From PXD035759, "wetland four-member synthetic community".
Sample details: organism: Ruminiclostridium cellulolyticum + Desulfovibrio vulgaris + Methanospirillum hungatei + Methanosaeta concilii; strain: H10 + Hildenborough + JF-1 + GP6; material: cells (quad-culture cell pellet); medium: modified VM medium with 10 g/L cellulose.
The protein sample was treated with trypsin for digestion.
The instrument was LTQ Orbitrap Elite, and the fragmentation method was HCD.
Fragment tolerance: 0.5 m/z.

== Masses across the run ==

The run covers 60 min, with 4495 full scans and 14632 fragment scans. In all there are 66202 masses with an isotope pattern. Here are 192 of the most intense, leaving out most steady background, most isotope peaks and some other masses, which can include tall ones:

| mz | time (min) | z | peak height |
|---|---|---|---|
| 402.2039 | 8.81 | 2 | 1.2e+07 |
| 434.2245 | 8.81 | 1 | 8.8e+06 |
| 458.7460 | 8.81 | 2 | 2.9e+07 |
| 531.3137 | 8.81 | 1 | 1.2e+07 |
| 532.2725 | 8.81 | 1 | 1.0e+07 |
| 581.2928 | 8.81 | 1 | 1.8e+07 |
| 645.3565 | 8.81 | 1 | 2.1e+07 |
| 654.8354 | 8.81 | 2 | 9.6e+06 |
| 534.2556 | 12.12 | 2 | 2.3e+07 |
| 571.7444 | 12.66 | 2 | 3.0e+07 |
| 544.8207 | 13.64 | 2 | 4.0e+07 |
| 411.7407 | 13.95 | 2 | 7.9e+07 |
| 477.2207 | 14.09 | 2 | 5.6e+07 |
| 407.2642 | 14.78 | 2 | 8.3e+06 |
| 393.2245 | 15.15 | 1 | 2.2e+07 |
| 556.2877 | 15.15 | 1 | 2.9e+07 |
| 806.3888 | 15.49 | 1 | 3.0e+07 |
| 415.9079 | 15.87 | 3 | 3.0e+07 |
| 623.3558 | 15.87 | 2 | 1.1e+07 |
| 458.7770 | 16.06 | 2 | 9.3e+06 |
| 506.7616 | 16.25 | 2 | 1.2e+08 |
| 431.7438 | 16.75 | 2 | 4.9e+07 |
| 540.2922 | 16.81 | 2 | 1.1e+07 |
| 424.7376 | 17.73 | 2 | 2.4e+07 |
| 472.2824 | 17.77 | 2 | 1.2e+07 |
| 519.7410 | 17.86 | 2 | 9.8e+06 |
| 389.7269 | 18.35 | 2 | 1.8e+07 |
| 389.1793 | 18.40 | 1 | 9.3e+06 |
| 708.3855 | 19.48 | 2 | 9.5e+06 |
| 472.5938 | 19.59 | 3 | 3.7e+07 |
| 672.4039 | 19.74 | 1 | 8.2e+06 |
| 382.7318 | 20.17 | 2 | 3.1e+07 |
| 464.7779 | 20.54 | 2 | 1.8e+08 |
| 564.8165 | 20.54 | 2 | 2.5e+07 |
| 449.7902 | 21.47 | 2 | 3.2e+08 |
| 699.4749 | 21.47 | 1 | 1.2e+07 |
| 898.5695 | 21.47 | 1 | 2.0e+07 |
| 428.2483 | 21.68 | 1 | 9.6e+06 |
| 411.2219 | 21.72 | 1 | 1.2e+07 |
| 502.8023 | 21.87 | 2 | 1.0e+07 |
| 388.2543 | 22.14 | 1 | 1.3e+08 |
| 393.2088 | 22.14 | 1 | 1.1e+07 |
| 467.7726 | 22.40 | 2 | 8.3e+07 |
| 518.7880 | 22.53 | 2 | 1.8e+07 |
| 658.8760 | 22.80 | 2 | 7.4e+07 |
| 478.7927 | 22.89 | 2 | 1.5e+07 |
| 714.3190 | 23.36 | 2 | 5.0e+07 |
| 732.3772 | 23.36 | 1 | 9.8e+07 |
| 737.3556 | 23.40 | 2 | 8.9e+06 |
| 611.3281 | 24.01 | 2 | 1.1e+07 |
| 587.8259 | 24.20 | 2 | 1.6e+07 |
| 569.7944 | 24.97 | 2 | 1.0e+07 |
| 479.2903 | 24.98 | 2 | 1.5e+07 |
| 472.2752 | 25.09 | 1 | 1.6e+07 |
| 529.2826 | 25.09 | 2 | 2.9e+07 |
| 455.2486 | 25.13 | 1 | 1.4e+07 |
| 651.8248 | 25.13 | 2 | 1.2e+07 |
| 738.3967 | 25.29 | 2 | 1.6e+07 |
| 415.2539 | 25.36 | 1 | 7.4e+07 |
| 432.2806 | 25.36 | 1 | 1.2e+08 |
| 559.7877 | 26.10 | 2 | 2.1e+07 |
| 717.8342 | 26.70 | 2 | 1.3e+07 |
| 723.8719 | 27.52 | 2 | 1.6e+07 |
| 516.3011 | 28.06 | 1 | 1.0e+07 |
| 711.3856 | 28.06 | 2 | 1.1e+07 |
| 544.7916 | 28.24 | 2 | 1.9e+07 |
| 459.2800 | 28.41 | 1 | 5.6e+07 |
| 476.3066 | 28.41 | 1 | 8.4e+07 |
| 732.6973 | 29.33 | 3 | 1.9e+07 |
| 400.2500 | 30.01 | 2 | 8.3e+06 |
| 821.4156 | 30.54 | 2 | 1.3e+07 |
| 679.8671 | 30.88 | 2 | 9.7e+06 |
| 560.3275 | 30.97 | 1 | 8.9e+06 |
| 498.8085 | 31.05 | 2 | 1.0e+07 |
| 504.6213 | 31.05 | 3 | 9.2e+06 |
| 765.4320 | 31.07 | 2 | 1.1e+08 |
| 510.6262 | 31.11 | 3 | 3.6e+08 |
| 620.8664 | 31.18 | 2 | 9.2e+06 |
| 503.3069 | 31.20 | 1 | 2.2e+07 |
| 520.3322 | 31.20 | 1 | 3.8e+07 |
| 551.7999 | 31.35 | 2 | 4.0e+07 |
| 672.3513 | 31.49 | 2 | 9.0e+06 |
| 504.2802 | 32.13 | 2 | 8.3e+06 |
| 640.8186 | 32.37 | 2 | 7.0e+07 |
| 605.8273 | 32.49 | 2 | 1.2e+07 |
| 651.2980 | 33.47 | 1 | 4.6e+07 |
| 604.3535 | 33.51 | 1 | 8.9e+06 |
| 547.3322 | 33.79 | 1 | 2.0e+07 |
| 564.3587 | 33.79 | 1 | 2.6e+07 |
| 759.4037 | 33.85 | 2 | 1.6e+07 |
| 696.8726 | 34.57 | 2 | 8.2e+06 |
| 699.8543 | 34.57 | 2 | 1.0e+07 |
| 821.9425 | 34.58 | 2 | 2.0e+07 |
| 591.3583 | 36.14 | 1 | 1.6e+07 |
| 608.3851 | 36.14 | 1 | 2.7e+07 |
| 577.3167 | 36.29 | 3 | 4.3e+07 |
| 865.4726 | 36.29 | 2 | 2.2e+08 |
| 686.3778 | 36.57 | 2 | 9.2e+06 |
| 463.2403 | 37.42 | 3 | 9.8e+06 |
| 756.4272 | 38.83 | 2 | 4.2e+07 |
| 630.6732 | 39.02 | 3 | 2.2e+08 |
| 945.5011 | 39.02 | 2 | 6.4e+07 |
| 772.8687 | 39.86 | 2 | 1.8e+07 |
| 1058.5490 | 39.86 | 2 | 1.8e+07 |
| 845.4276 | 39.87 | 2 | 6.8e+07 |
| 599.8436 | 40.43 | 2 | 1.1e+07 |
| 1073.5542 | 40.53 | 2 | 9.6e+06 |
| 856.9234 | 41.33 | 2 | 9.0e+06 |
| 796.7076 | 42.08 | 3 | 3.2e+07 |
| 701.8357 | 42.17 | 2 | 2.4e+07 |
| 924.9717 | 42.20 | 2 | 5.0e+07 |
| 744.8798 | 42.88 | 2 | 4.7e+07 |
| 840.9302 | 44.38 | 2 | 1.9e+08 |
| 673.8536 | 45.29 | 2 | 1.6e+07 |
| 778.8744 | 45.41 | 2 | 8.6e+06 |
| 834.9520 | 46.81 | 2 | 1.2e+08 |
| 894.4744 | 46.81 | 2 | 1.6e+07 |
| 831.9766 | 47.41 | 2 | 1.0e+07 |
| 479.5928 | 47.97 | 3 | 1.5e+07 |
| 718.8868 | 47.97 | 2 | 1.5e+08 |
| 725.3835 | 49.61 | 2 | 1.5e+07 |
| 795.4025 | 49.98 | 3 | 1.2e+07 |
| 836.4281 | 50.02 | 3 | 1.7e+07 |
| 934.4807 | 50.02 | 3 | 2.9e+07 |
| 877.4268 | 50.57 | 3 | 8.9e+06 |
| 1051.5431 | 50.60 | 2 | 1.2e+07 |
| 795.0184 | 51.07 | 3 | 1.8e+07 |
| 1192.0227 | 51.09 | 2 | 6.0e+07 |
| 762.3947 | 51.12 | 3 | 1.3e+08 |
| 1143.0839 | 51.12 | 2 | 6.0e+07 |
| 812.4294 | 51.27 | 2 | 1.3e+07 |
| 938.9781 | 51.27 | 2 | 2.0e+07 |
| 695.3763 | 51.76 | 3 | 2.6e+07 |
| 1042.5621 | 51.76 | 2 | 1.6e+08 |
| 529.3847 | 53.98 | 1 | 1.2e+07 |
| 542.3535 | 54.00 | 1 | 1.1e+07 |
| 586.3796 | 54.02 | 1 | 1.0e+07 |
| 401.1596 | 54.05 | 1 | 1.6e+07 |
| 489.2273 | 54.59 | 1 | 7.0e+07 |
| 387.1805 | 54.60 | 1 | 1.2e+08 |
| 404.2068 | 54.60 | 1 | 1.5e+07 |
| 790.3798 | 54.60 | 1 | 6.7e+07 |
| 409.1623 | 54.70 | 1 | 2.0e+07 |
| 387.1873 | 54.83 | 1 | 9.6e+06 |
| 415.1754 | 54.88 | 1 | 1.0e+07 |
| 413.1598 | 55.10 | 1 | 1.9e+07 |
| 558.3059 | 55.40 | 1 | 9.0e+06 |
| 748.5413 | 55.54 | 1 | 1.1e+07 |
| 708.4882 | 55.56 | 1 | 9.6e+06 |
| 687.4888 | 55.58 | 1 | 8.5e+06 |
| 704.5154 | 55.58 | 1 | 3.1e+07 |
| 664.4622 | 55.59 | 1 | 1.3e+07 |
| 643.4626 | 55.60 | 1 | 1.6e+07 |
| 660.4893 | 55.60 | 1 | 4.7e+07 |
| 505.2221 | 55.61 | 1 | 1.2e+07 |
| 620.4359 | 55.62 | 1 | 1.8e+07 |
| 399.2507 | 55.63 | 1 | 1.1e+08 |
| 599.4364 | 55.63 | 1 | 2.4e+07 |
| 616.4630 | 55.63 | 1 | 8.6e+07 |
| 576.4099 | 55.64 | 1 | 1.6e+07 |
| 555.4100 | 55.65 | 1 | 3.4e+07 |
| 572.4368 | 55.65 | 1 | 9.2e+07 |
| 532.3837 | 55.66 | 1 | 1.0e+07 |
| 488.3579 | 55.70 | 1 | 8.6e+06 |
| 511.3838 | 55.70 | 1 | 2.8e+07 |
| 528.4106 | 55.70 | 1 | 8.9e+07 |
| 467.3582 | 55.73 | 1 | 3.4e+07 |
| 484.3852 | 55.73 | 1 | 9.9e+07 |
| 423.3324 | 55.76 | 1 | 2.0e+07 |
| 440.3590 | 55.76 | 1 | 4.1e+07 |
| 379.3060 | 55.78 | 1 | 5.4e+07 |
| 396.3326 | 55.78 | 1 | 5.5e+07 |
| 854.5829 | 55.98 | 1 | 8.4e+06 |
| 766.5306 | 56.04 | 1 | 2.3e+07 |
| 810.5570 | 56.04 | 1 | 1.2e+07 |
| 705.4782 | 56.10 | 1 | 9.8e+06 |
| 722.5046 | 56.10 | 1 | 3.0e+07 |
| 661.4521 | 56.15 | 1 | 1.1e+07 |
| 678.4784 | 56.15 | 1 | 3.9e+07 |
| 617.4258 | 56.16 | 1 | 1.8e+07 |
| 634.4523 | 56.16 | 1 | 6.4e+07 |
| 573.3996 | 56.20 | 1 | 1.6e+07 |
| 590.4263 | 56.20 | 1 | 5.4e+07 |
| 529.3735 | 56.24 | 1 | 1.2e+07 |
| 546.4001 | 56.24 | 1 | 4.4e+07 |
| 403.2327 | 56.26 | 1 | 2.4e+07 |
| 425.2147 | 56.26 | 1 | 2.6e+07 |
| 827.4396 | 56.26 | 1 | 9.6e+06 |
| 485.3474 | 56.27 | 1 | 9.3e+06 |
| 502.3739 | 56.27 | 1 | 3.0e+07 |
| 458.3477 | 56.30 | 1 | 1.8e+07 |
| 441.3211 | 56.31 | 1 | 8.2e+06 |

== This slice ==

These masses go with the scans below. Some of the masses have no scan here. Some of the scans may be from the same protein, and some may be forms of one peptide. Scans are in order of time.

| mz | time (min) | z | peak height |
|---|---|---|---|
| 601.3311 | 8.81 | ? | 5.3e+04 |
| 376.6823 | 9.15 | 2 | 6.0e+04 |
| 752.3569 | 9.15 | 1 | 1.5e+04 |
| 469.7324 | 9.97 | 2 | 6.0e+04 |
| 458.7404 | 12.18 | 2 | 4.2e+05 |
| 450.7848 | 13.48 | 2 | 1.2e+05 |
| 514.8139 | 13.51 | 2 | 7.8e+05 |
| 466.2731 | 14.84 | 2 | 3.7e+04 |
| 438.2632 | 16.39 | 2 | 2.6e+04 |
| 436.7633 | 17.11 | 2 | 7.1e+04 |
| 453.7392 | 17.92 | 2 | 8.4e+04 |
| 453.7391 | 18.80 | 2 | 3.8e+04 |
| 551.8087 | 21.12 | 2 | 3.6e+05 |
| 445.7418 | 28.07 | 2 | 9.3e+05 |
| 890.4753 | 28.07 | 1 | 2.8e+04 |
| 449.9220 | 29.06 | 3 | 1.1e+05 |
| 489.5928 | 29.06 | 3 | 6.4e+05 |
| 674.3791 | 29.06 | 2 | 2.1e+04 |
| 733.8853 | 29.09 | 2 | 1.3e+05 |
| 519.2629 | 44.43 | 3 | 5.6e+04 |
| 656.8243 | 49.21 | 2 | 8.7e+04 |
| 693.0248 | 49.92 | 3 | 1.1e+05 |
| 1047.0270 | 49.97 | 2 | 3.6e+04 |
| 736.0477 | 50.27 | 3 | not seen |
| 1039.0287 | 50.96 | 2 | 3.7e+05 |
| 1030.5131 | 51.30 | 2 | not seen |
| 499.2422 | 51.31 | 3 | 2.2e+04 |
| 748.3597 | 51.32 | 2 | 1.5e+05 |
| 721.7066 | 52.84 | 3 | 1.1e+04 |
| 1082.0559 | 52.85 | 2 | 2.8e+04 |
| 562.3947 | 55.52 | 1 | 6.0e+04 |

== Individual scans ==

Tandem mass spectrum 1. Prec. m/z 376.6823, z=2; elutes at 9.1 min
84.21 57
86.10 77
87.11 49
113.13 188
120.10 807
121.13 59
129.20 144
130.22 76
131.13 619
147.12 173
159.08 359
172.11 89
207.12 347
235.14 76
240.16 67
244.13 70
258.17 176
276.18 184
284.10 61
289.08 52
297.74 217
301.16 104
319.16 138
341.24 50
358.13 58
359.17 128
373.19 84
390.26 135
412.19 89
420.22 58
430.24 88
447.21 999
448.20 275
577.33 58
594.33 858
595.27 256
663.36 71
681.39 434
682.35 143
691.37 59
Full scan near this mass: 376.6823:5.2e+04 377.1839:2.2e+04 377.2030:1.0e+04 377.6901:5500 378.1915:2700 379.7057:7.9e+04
Peak annotations: y1 +K at 147.12 | y2 +E at 276.18 | y3 +N at 390.26 | y4 +G at 447.21 | y5 +F at 594.33 | y5 2+ at 297.74 | y6 +S at 681.39 | y6 2+ at 341.24 | b2 +AS at 159.08 | y1-H2O at 129.20 | y2-H2O at 258.17 | y3-NH3 at 373.19 | y4-NH3 at 430.24 | y5-NH3 at 577.33 | y6-H2O at 663.36 | a2 at 131.13 | imm(F) at 120.10 | y4 isotope at 448.20 | y5 isotope at 595.27 | y6 isotope at 682.35
Candidate: ASFGNEK
Conf.: 99%
Source protein: Large ribosomal subunit protein uL1 (rplA, B8I5M9)

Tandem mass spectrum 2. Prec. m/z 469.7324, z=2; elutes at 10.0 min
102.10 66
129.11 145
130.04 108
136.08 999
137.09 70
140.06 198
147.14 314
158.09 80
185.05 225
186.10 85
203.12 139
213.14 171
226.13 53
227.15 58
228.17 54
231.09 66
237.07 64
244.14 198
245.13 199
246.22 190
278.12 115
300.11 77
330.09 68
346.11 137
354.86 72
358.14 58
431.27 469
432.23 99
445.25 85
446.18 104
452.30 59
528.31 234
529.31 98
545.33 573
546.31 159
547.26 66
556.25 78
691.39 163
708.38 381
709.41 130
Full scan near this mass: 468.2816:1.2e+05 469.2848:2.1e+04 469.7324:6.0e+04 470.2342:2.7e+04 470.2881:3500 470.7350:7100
Peak annotations: y1 +K at 147.14 | y2 +V at 246.22 | y4 +GQ at 431.27 | y5 +N at 545.33 | y6 +Y at 708.38 | y6 2+ at 354.86 | b2 +ET at 231.09 | y1-H2O at 129.11 | y5-NH3 at 528.31 | y6-NH3 at 691.39 | b2-H2O at 213.14 | a1 at 102.10 | a2 at 203.12 | imm(Y) at 136.08 | y4 isotope at 432.23 | y5-NH3 isotope at 529.31 | y5 isotope at 546.31 | y6 isotope at 709.41
Candidate: ETYNGQVK
Conf.: 99%
Source protein: IMP dehydrogenase/GMP reductase (Ccel_0394, B8I5W2)

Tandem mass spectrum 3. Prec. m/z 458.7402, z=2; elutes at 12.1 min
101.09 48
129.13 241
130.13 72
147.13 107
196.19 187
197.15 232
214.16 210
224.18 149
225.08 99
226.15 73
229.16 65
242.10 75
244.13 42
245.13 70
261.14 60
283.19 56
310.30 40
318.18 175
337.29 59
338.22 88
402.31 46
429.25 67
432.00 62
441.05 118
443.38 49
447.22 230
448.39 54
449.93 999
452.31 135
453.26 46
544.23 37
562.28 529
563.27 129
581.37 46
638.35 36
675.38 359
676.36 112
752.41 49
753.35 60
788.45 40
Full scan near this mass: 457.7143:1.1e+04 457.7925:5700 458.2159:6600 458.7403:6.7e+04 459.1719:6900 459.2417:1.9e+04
Peak annotations: y1 +K at 147.13 | y2 +N at 261.14 | y3 +G at 318.18 | y4 +E at 447.22 | y5 +D at 562.28 | y6 +I at 675.38 | y7 +L at 788.45 | b2 +QL at 242.10 | y1-H2O at 129.13 | y2-NH3 at 244.13 | y4-H2O at 429.25 | y5-H2O at 544.23 | b2-H2O at 224.18 | b3-H2O at 337.29 | b3-NH3 at 338.22 | b4-H2O at 452.31 | b5-H2O at 581.37 | b6-H2O at 638.35 | b7-H2O at 752.41 | b7-NH3 at 753.35 | a1 at 101.09 | a2 at 214.16 | precursor-H2O 2+ at 449.93 | y4 isotope at 448.39 | y5 isotope at 563.27 | y6 isotope at 676.36
Candidate: QLIDEGNK
Conf.: 99%
Source protein: Oxidoreductase FAD/NAD(P)-binding domain protein (Ccel_2546, B8I6A9)

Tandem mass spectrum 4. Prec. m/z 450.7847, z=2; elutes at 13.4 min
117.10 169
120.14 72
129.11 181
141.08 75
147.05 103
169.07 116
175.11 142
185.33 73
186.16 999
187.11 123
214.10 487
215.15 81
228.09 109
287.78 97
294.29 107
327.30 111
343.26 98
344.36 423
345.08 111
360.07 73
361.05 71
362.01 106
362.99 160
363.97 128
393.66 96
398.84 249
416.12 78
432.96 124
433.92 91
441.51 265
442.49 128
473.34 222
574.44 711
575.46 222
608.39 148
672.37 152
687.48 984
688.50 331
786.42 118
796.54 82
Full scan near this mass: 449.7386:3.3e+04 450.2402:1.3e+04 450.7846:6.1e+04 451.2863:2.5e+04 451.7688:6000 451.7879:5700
Peak annotations: y1 +R at 175.11 | y3 +IK at 416.12 | y4 +G at 473.34 | y5 +T at 574.44 | y5 2+ at 287.78 | y6 +I at 687.48 | y6 2+ at 344.36 | y7 +V at 786.42 | b2 +NV at 214.10 | b3 +I at 327.30 | a2 at 186.16 | y5 isotope at 575.46 | y6 isotope at 688.50
Candidate: NVITGIKR
Conf.: 99%
Source protein: Small ribosomal subunit protein uS8 (rpsH, B8I7Z3)

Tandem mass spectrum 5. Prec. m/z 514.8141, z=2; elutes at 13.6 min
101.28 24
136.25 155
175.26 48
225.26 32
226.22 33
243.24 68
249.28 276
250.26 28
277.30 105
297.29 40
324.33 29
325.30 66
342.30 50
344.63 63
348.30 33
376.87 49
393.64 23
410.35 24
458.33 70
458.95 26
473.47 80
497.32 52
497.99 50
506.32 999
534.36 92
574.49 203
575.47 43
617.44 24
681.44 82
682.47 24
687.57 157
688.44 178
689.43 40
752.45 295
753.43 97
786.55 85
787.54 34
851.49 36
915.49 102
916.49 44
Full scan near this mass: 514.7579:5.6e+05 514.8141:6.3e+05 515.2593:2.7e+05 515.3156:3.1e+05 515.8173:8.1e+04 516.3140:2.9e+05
Against scan 4, the neutral mass is about 128.06 Da heavier. The two peak together, so the shorter may have broken off the longer in the ion source. Recurring here: that scan's y1, y4, y5, y6 and y7. Shifted by that mass: scan 4's b2 to 342.30 (b3 here).
Peak annotations: y1 +R at 175.26 | y4 +GIK at 473.47 | y5 +T at 574.49 | y6 +I at 687.57 | y7 +V at 786.55 | b2 +QN at 243.24 | b3 +V at 342.30 | b2-H2O at 225.26 | b2-NH3 at 226.22 | b3-H2O at 324.33 | b3-NH3 at 325.30 | a1 at 101.28 | y5 isotope at 575.47 | y7 isotope at 787.54
Candidate: QNVITGIKR
Conf.: 99%
Source protein: Small ribosomal subunit protein uS8 (rpsH, B8I7Z3)

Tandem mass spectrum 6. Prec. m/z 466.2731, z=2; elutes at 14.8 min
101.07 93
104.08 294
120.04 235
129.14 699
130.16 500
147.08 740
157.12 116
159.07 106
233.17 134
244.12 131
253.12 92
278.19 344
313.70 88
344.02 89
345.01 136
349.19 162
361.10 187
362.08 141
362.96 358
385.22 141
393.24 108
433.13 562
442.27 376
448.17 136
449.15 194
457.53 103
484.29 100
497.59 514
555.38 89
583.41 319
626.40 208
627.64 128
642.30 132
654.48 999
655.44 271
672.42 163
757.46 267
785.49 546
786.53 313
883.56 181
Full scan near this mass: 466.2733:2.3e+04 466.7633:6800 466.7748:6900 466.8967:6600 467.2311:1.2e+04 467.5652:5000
Peak annotations: y1 +K at 147.08 | y2 +M at 278.19 | y3 +A at 349.19 | y4 +V at 448.17 | b3 +LRD at 385.22 | b4 +V at 484.29 | b5 +V at 583.41 | b6 +A at 654.48 | b7 +M at 785.49 | b7 2+ at 393.24 | y1-H2O at 129.14 | b2-NH3 at 253.12 | a5 at 555.38 | a6 at 626.40 | a7 at 757.46 | precursor-H2O 2+ at 457.53 | imm(M) at 104.08 | b6 isotope at 655.44 | b7 isotope at 786.53
Candidate: LRDVVAMK
Conf.: 99%
Source protein: IMP dehydrogenase/GMP reductase (Ccel_0394, B8I5W2)

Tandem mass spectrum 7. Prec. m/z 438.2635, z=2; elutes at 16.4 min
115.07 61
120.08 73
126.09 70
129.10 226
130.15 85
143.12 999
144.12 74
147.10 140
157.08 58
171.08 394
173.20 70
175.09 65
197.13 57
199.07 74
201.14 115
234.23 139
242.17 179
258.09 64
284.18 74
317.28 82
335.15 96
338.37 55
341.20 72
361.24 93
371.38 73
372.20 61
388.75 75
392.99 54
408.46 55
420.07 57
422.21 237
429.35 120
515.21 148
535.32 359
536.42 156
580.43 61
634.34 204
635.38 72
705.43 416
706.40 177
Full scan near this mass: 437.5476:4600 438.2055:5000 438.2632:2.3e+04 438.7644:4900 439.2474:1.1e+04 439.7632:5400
Peak annotations: y1 +K at 147.10 | y2 +S at 234.23 | y3 +T at 335.15 | y4 +S at 422.21 | y5 +I at 535.32 | y6 +V at 634.34 | y7 +A at 705.43 | b2 +GI at 171.08 | b3 +A at 242.17 | b4 +V at 341.20 | y1-H2O at 129.10 | a2 at 143.12 | precursor-H2O 2+ at 429.35 | y5 isotope at 536.42 | y6 isotope at 635.38 | y7 isotope at 706.40
Candidate: GIAVISTSK
Conf.: 99%
Source protein: Small ribosomal subunit protein uS8 (rpsH, B8I7Z3)

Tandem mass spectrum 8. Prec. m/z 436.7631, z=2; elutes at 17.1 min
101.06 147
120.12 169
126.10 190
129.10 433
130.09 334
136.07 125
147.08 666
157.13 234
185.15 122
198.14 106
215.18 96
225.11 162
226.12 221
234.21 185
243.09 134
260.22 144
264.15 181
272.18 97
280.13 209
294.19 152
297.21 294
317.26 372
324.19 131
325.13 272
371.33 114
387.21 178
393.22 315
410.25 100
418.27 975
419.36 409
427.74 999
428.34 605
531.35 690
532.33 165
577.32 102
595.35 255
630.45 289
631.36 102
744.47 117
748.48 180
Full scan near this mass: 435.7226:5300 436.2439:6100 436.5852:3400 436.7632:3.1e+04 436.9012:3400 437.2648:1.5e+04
Relative to scan 5, this peptide measures about 156.10 Da lighter. Shared peaks include that scan's b2. Moved by the same mass: scan 5's y4 to 317.26 (y3 here), y5 to 418.27 (y4 here), y6 to 531.35 (y5 here), y7 to 630.45 (y6 here).
Peak annotations: y1 +K at 147.08 | y2 +I at 260.22 | y3 +G at 317.26 | y4 +T at 418.27 | y5 +I at 531.35 | y6 +V at 630.45 | y7 +N at 744.47 | b2 +QN at 243.09 | y1-H2O at 129.10 | b2-H2O at 225.11 | b2-NH3 at 226.12 | b3-H2O at 324.19 | b3-NH3 at 325.13 | b6-H2O at 595.35 | a1 at 101.06 | a2 at 215.18 | precursor-H2O 2+ at 427.74 | y5 isotope at 532.33 | y6 isotope at 631.36
Candidate: QNVITGIK
Conf.: 99%
Source protein: Small ribosomal subunit protein uS8 (rpsH, B8I7Z3)

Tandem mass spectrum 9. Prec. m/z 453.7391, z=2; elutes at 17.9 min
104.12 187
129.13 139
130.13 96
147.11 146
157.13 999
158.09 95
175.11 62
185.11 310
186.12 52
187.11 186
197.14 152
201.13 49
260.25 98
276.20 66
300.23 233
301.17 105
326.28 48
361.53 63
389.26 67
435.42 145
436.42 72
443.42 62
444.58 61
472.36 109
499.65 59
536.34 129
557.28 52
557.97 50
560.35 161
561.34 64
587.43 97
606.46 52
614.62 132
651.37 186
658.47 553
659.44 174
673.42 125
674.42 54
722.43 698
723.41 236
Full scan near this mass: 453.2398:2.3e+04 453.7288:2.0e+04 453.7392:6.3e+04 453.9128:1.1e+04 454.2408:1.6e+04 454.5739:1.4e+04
Peak annotations: y1 +R at 175.11 | y2 +T at 276.20 | y3 +L at 389.26 | y4 +M[Oxidation] at 536.34 | y5 +D at 651.37 | y5 2+ at 326.28 | y6 +A at 722.43 | b2 +AI at 185.11 | a2 at 157.13 | y6 isotope at 723.41
Candidate: AIADM[Oxidation]LTR
Conf.: 99%
Source protein: Small ribosomal subunit protein uS8 (rpsH, B8I7Z3)

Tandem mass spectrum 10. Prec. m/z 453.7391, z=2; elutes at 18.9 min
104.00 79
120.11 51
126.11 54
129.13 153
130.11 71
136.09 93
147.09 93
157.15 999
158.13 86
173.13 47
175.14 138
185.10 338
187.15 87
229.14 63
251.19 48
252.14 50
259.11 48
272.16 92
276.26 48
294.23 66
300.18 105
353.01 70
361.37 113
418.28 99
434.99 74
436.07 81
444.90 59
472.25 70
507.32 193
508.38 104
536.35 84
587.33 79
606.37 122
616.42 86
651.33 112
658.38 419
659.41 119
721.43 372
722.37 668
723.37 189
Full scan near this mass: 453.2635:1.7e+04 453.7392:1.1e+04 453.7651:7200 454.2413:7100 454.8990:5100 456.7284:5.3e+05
Same precursor as scan 9. Shared peaks include scan 9's b2, y1, y2, y4, y5 and y6.
Peak annotations: y1 +R at 175.14 | y2 +T at 276.26 | y4 +M[Oxidation]L at 536.35 | y5 +D at 651.33 | y6 +A at 722.37 | y7 2+ +I at 418.28 | b2 +AI at 185.10 | y2-NH3 at 259.11 | a2 at 157.15 | precursor-H2O 2+ at 444.90 | y6 isotope at 723.37
Candidate: AIADM[Oxidation]LTR
Conf.: 99%
Source protein: Small ribosomal subunit protein uS8 (rpsH, B8I7Z3)

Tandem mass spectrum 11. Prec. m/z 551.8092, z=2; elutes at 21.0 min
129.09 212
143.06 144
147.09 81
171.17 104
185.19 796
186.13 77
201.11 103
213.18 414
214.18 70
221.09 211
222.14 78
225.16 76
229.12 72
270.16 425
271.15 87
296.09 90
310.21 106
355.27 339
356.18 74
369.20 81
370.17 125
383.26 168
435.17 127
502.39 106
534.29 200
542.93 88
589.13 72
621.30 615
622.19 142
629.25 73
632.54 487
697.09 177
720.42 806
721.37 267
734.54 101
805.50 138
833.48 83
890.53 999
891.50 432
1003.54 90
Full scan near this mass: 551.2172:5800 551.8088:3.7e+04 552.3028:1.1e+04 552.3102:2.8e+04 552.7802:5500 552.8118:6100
Peak annotations: y1 +K at 147.09 | y5 at 435.17 | y7 +GE at 621.30 | y8 +V at 720.42 | y9 +I at 833.48 | y10 +G at 890.53 | y11 +L at 1003.54 | y11 2+ at 502.39 | b2 +VL at 213.18 | b3 +G at 270.16 | b4 +I at 383.26 | y1-H2O at 129.09 | a2 at 185.19 | a4 at 355.27 | precursor-H2O 2+ at 542.93 | y7 isotope at 622.19 | y8 isotope at 721.37 | y10 isotope at 891.50
Candidate: VLGIVGESGSGK
Conf.: 99%
Source protein: Oligopeptide/dipeptide ABC transporter, ATPase subunit (Ccel_0046, B8I3V7)

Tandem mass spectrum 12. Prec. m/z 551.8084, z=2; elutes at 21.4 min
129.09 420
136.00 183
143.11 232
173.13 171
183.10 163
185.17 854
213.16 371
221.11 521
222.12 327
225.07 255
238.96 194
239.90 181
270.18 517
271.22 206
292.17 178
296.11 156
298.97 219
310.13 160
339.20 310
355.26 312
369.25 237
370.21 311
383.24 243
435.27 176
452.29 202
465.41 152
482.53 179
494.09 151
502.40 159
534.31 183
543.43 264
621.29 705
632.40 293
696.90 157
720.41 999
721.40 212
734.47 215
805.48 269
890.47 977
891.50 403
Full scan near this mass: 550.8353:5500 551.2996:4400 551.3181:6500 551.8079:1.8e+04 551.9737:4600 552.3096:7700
The same precursor as scan 11 and at about the same time. The peaks in common include scan 11's b2, b3, b4, y5, y7, y8, y10 and y11 2+.
Peak annotations: y5 at 435.27 | y7 +GE at 621.29 | y8 +V at 720.41 | y10 +GI at 890.47 | y11 2+ +L at 502.40 | b2 +VL at 213.16 | b3 +G at 270.18 | b4 +I at 383.24 | y1-H2O at 129.09 | a2 at 185.17 | a4 at 355.26 | y8 isotope at 721.40 | y10 isotope at 891.50
Candidate: VLGIVGESGSGK
Conf.: 99%
Source protein: Oligopeptide/dipeptide ABC transporter, ATPase subunit (Ccel_0046, B8I3V7)

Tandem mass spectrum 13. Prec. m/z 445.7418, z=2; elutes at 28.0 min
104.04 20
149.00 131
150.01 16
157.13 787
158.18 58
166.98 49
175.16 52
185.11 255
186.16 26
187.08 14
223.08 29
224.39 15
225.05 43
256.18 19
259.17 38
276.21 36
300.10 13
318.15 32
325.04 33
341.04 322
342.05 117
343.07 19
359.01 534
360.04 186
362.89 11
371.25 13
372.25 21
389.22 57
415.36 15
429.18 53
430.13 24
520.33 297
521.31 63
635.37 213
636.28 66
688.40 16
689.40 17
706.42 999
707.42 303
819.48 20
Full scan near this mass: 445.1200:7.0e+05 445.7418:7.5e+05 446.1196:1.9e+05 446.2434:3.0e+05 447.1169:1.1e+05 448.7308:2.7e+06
Against scan 9, the neutral mass is about 15.99 Da lighter. Shared peaks include scan 9's b2, y1, y2 and y3. Moved by the same mass, divided by the ion's charge: scan 9's y4 to 520.33, y5 to 635.37, y5 2+ to 318.15, y6 to 706.42.
Peak annotations: y1 +R at 175.16 | y2 +T at 276.21 | y3 +L at 389.22 | y4 +M at 520.33 | y5 +D at 635.37 | y5 2+ at 318.15 | y6 +A at 706.42 | b2 +AI at 185.11 | b3 +A at 256.18 | y2-NH3 at 259.17 | y3-NH3 at 372.25 | a2 at 157.13 | imm(M) at 104.04 | y4 isotope at 521.31 | y5 isotope at 636.28 | y6 isotope at 707.42
Candidate: AIADMLTR
Conf.: 99%
Source protein: Small ribosomal subunit protein uS8 (rpsH, B8I7Z3)

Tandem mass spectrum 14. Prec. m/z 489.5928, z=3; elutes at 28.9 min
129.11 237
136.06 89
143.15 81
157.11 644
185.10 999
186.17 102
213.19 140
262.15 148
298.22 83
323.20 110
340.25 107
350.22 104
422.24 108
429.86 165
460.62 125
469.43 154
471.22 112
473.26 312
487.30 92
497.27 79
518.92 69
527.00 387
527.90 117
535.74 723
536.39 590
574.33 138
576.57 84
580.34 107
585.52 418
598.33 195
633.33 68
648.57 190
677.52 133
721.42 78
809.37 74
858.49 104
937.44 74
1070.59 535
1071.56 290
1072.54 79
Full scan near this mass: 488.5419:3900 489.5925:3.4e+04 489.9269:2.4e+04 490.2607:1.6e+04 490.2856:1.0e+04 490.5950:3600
Peak annotations: y2 +KD at 262.15 | y4 +PN at 473.26 | y5 +T at 574.33 | y6 +F at 721.42 | y7 +H at 858.49 | y7 2+ at 429.86 | y8 2+ +D at 487.30 | y9 +P at 1070.59 | y9 2+ at 535.74 | y10 2+ +V at 585.52 | y12 2+ +AI at 677.52 | b2 +IA at 185.10 | b3 +I at 298.22 | y9-H2O 2+ at 527.00 | a2 at 157.11 | y9 isotope at 1071.56
Candidate: IAIVPDHFTPNKD
Conf.: 99%
Source protein: 3-isopropylmalate dehydratase large subunit (leuC, B8I4G0)

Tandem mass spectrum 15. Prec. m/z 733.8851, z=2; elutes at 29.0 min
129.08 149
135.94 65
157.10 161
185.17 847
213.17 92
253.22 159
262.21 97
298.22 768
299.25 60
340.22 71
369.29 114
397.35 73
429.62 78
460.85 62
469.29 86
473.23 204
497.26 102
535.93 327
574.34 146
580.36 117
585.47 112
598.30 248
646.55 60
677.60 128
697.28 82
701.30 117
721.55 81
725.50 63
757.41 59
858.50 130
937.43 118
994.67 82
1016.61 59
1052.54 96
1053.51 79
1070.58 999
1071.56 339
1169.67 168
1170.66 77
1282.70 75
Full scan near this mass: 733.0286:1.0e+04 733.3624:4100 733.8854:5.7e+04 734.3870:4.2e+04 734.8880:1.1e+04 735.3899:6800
Same neutral mass as scan 14, at another charge and at about the same time. Recurring here: that scan's y5, y6, y7, y7 2+, y9, y9 2+, y10 2+ and y12 2+.
Peak annotations: y2 +KD at 262.21 | y4 +PN at 473.23 | y5 +T at 574.34 | y6 +F at 721.55 | y7 +H at 858.50 | y7 2+ at 429.62 | y9 +PD at 1070.58 | y9 2+ at 535.93 | y10 +V at 1169.67 | y10 2+ at 585.47 | y11 +I at 1282.70 | y12 2+ +A at 677.60 | b2 +IA at 185.17 | b3 +I at 298.22 | b4 +V at 397.35 | b9 at 994.67 | y9-H2O at 1052.54 | a2 at 157.10 | a4 at 369.29 | y9 isotope at 1071.56 | y10 isotope at 1170.66
Candidate: IAIVPDHFTPNKD
Conf.: 99%
Source protein: 3-isopropylmalate dehydratase large subunit (leuC, B8I4G0)

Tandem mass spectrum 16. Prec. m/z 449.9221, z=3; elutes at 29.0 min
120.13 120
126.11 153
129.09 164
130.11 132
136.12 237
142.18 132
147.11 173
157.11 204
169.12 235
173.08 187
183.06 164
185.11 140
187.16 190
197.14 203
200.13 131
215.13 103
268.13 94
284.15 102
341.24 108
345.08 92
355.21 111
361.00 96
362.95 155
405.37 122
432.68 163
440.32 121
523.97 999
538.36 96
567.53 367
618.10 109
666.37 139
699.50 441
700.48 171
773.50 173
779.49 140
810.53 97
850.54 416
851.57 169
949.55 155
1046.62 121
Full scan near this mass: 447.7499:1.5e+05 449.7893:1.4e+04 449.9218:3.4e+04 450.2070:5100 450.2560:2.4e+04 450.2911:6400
Peak annotations: y1 +K at 147.11 | y4 +EFD at 538.36 | y5 +K at 666.37 | y6 +I at 779.49 | y7 +A at 850.54 | y8 +V at 949.55 | y9 +P at 1046.62 | y9 2+ at 523.97 | y10 2+ +S at 567.53 | y11 2+ +T at 618.10 | b2 +IT at 215.13 | b8 at 810.53 | y1-H2O at 129.09 | b2-H2O at 197.14 | a2 at 187.16 | b3-H2O or y7 3+ at 284.15 | imm(F) at 120.13 | y7 isotope at 851.57
Candidate: ITSPVAIKEFDK
Conf.: 99%
Source protein: 3-isopropylmalate dehydratase large subunit (leuC, B8I4G0)

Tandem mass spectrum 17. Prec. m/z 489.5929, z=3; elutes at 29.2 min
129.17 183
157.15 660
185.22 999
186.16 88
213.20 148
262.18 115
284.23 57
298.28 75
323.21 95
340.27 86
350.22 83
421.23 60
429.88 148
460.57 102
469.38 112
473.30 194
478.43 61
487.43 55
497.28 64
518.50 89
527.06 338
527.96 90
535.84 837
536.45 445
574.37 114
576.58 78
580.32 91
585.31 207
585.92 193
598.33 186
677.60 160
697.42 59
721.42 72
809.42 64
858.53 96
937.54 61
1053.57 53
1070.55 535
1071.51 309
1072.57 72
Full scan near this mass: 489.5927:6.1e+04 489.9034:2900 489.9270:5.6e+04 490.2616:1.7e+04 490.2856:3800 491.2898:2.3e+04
The same precursor as scan 14 and at about the same time. The peaks in common include scan 14's y6, y7, y7 2+, y8 2+, y9, y9 2+, y10 2+ and y12 2+.
Peak annotations: y2 +KD at 262.18 | y4 +PN at 473.30 | y5 +T at 574.37 | y6 +F at 721.42 | y7 +H at 858.53 | y7 2+ at 429.88 | y8 2+ +D at 487.43 | y9 +P at 1070.55 | y9 2+ at 535.84 | y10 2+ +V at 585.31 | y12 2+ +AI at 677.60 | b2 +IA at 185.22 | b3 +I at 298.28 | y8-H2O 2+ at 478.43 | y9-NH3 at 1053.57 | y10-H2O 2+ at 576.58 | a2 at 157.15 | y9 isotope at 1071.51
Candidate: IAIVPDHFTPNKD
Conf.: 99%
Source protein: 3-isopropylmalate dehydratase large subunit (leuC, B8I4G0)

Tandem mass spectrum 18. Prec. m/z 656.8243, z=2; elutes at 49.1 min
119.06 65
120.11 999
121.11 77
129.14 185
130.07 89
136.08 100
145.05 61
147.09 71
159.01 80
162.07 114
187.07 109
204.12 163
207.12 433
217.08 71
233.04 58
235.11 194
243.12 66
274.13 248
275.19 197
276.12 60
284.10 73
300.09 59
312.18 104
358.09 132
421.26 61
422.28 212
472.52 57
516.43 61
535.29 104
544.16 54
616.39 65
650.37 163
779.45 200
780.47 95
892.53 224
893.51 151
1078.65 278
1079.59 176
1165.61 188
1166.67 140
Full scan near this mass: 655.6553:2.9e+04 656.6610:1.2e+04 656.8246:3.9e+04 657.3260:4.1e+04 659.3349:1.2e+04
Peak annotations: y1 +K at 147.09 | y2 +G at 204.12 | y3 +A at 275.19 | y4 +F at 422.28 | y5 +L at 535.29 | y6 +D at 650.37 | y7 +E at 779.45 | y8 +L at 892.53 | y10 +GE at 1078.65 | y11 +S at 1165.61 | b2 +FS at 235.11 | b4 +GE at 421.26 | y1-H2O at 129.14 | y2-NH3 at 187.07 | b2-H2O at 217.08 | b3-H2O at 274.13 | b5-H2O at 516.43 | a2 at 207.12 | y7 isotope at 780.47 | y8 isotope at 893.51 | y10 isotope at 1079.59 | y11 isotope at 1166.67
Candidate: FSGELEDLFAGK
Conf.: 99%
Source protein: Acetyl-CoA decarbonylase/synthase complex subunit gamma (cdhE, F4C0K3, Methanothrix soehngenii)

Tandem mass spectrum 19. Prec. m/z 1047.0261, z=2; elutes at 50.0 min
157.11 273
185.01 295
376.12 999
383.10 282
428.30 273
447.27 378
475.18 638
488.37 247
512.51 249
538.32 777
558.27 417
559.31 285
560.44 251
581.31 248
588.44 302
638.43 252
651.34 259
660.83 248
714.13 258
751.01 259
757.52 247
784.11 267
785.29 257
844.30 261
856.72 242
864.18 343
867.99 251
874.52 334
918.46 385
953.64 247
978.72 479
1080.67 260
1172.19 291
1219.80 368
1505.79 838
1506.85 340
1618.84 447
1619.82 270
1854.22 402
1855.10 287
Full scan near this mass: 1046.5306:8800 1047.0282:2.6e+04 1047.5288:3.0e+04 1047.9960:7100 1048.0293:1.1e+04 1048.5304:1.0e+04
Peak annotations: y4 at 538.32 | y5 +I at 651.34 | y8 +PVA at 918.46 | y11 +ITS at 1219.80 | y14 +GND at 1505.79 | y15 +L at 1618.84 | b3 +LDM[Oxidation] at 376.12 | b4 +V at 475.18 | b5 +L at 588.44 | b8 +GND at 874.52 | a4 at 447.27 | y14 isotope at 1506.85 | y15 isotope at 1619.82
Candidate: LDM[Oxidation]VLGNDITSPVAIKEFD
Conf.: 90%
Source protein: 3-isopropylmalate dehydratase large subunit (leuC, B8I4G0)

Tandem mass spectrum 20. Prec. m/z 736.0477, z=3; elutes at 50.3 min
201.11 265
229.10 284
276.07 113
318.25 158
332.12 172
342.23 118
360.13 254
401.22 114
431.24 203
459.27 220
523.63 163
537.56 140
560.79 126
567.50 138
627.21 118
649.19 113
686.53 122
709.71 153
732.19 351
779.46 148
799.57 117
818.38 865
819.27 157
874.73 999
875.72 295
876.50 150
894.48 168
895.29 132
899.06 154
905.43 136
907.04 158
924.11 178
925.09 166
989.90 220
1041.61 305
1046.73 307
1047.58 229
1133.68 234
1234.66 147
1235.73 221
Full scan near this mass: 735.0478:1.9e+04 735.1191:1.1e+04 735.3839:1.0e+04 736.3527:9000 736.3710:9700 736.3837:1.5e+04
Relative to scan 16, the neutral mass is about 858.38 Da heavier. Shared peaks include that scan's y6, y9 and y10 2+.
Peak annotations: y6 at 779.46 | y9 +PVA at 1046.73 | y10 +S at 1133.68 | y10 2+ at 567.50 | y11 +T at 1234.66 | y13 2+ +DI at 732.19 | y15 2+ +GN[Deamidated] at 818.38 | y16 2+ +L at 874.73 | y17 2+ +V at 924.11 | y18 2+ +M at 989.90 | b2 +LD at 229.10 | b3 +M at 360.13 | b4 +V at 459.27 | b10 2+ at 537.56 | b3-H2O at 342.23 | a2 at 201.11 | a3 at 332.12 | a4 at 431.24 | y9 isotope at 1047.58
Candidate: LDMVLGN[Deamidated]DITSPVAIKEFDK
Conf.: 90%
Source protein: 3-isopropylmalate dehydratase large subunit (leuC, B8I4G0)

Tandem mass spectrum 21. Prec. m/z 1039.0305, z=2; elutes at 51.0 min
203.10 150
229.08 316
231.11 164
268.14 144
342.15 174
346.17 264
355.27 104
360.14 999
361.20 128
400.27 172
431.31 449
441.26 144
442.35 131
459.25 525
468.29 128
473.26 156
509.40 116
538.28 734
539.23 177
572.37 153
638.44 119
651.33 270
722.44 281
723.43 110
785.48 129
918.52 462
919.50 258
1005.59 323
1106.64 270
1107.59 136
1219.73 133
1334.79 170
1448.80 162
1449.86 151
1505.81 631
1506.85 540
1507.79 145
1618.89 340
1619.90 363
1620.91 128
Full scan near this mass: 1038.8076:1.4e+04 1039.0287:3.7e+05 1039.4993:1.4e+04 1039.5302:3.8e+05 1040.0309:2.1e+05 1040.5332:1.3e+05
Against scan 19, this peptide measures about 15.99 Da lighter. Recurring here: scan 19's y4, y5, y8, y11, y14 and y15. Shifted by that mass: scan 19's b3 to 360.14, b4 to 459.25, b5 to 572.37.
Peak annotations: y4 at 538.28 | y5 +I at 651.33 | y6 +A at 722.44 | y8 +PV at 918.52 | y9 +S at 1005.59 | y10 +T at 1106.64 | y11 +I at 1219.73 | y12 +D at 1334.79 | y13 +N at 1448.80 | y14 +G at 1505.81 | y15 +L at 1618.89 | b2 +LD at 229.08 | b3 +M at 360.14 | b4 +V at 459.25 | b5 +L at 572.37 | b3-H2O at 342.15 | b4-H2O at 441.26 | a4 at 431.31 | b3 isotope at 361.20 | y4 isotope at 539.23 | y6 isotope at 723.43 | y8 isotope at 919.50 | y10 isotope at 1107.59 | y13 isotope at 1449.86 | y14 isotope at 1506.85 | y15 isotope at 1619.90
Candidate: LDMVLGNDITSPVAIKEFD
Conf.: 99%
Source protein: 3-isopropylmalate dehydratase large subunit (leuC, B8I4G0)

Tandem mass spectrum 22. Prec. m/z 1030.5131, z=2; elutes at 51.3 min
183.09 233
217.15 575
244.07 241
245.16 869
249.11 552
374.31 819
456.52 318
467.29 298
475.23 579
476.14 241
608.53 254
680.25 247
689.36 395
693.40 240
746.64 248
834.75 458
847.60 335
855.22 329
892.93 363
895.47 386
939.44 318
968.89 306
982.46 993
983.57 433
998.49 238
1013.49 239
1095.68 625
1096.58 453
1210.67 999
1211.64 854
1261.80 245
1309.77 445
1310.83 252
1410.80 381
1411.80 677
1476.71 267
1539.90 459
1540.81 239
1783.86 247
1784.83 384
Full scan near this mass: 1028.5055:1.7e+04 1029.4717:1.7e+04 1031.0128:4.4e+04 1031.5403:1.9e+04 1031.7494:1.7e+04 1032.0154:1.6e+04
Peak annotations: y5 at 693.40 | y7 +SD at 895.47 | y8 +S at 982.46 | y9 +I at 1095.68 | y10 +D at 1210.67 | y11 +V at 1309.77 | y12 +T at 1410.80 | y13 +E at 1539.90 | y15 +PF at 1783.86 | y15 2+ at 892.93 | b3 +YIP at 374.31 | a2 at 249.11 | y8 isotope at 983.57 | y9 isotope at 1096.58 | y10 isotope at 1211.64 | y11 isotope at 1310.83 | y13 isotope at 1540.81
Candidate: YIPFETVDISSDELLYR
Conf.: 99%
Source protein: DUF402 domain-containing protein (Ccel_0817, B8I8G2)

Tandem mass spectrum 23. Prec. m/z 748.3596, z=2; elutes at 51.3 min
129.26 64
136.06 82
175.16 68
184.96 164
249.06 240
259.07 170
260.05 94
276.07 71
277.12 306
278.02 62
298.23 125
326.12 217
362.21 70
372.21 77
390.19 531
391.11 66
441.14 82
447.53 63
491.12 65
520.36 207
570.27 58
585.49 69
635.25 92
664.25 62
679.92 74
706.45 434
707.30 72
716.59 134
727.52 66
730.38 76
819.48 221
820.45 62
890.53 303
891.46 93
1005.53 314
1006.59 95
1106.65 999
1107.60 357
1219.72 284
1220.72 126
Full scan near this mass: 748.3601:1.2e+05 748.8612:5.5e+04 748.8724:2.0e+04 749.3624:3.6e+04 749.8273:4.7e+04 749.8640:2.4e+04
Against scan 13, this peptide measures about 605.24 Da heavier. Recurring here: that scan's y1, y2, y4, y5 and y6.
Peak annotations: y1 +R at 175.16 | y2 +T at 276.07 | y4 +ML at 520.36 | y5 +D at 635.25 | y6 +A at 706.45 | y7 +I at 819.48 | y8 +A at 890.53 | y9 +D at 1005.53 | y10 +T at 1106.65 | y11 +I at 1219.72 | b2 +M[Oxidation]Q[Deamidated] at 277.12 | b3 +I at 390.19 | b4 +T at 491.12 | b2-H2O at 259.07 | b3-H2O at 372.21 | a2 at 249.06 | a3 at 362.21 | b3 isotope at 391.11 | y6 isotope at 707.30 | y7 isotope at 820.45 | y8 isotope at 891.46 | y9 isotope at 1006.59 | y11 isotope at 1220.72
Candidate: M[Oxidation]Q[Deamidated]ITDAIADMLTR
Conf.: 99%
Source protein: Small ribosomal subunit protein uS8 (rpsH, B8I7Z3)

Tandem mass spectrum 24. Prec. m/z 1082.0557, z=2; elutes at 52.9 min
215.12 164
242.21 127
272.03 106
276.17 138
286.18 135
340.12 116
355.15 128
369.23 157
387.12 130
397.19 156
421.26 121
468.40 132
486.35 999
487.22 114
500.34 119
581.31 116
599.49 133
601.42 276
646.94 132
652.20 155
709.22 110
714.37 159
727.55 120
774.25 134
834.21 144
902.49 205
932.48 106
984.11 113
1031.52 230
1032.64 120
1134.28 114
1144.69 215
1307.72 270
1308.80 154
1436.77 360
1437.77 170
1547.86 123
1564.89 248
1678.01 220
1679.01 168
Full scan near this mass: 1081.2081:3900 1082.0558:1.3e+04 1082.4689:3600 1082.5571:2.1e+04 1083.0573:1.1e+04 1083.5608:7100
Peak annotations: y2 +EK at 276.17 | y5 +DPL at 601.42 | y6 +I at 714.37 | y8 +ST at 902.49 | y9 +E at 1031.52 | y10 +L at 1144.69 | y11 +Y at 1307.72 | y12 +E at 1436.77 | y13 +Q at 1564.89 | y14 +L at 1678.01 | b2 +VD at 215.12 | b3 +A at 286.18 | b6 +SLL at 599.49 | b7 +Q at 727.55 | y13-NH3 at 1547.86 | b4-H2O at 355.15 | b6-H2O at 581.31 | y4-H2O or b5-H2O at 468.40 | y4 or b5 at 486.35 | y9 isotope at 1032.64 | y11 isotope at 1308.80 | y12 isotope at 1437.77 | y14 isotope at 1679.01
Candidate: VDASLLQEYLESTIDPLEK
Conf.: 99%
Source protein: Zinc-finger domain-containing protein (Ccel_0376, B8I5U4)

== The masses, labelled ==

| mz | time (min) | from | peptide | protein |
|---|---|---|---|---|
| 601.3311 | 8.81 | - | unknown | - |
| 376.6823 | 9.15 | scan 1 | ASFGNEK | rplA |
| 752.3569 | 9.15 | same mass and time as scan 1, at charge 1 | ASFGNEK | rplA |
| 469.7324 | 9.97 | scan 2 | ETYNGQVK | IMP dehydrogenase/GMP reductase (B8I5W2) |
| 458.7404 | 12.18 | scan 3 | QLIDEGNK | Oxidoreductase FAD/NAD(P)-binding domain protein (B8I6A9) |
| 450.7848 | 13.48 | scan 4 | NVITGIKR | rpsH |
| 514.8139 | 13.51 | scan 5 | QNVITGIKR | rpsH |
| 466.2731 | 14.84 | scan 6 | LRDVVAMK | IMP dehydrogenase/GMP reductase (B8I5W2) |
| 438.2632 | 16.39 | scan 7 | GIAVISTSK | rpsH |
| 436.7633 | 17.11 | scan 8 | QNVITGIK | rpsH |
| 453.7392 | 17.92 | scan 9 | AIADM[Oxidation]LTR | rpsH |
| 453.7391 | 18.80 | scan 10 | AIADM[Oxidation]LTR | rpsH |
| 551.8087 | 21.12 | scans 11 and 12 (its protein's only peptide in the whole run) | VLGIVGESGSGK | Oligopeptide/dipeptide ABC transporter, ATPase subunit (B8I3V7) (rests on one peptide) |
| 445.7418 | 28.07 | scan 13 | AIADMLTR | rpsH |
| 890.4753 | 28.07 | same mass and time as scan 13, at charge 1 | AIADMLTR | rpsH |
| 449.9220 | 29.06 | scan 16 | ITSPVAIKEFDK | leuC |
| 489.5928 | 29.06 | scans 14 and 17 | IAIVPDHFTPNKD | leuC |
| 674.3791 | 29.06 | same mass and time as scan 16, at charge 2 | ITSPVAIKEFDK | leuC |
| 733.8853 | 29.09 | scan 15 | IAIVPDHFTPNKD | leuC |
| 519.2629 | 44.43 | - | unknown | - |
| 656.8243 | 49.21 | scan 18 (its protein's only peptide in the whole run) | FSGELEDLFAGK | cdhE (rests on one peptide) |
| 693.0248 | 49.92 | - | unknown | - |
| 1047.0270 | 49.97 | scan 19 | LDM[Oxidation]VLGNDITSPVAIKEFD | leuC |
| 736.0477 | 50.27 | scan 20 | LDMVLGN[Deamidated]DITSPVAIKEFDK | leuC |
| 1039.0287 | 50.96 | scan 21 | LDMVLGNDITSPVAIKEFD | leuC |
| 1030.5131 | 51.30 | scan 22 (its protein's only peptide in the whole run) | YIPFETVDISSDELLYR | DUF402 domain-containing protein (B8I8G2) (rests on one peptide) |
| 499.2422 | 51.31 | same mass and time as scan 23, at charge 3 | M[Oxidation]Q[Deamidated]ITDAIADMLTR | rpsH |
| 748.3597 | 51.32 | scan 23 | M[Oxidation]Q[Deamidated]ITDAIADMLTR | rpsH |
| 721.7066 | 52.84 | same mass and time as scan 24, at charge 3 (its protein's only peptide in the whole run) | VDASLLQEYLESTIDPLEK | Zinc-finger domain-containing protein (B8I5U4) (rests on one peptide) |
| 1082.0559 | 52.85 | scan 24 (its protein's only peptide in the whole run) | VDASLLQEYLESTIDPLEK | Zinc-finger domain-containing protein (B8I5U4) (rests on one peptide) |
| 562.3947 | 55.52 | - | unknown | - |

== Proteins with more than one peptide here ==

- Scans 2 and 6: 2 peptides of IMP dehydrogenase/GMP reductase (Ccel_0394, B8I5W2). These scans cover residues 116-123 and 279-286 of its 500 residues.
- Scans 4, 5, 7, 8, 9, 10, 13 and 23: 6 peptides of Small ribosomal subunit protein uS8 (rpsH, B8I7Z3). These scans cover residues 1-13, 70-78 and 101-109 of its 131 residues.
- Scans 14, 15, 16, 17, 19, 20 and 21: 4 peptides of 3-isopropylmalate dehydratase large subunit (leuC, B8I4G0). These scans cover residues 29-48 and 60-72 of its 419 residues.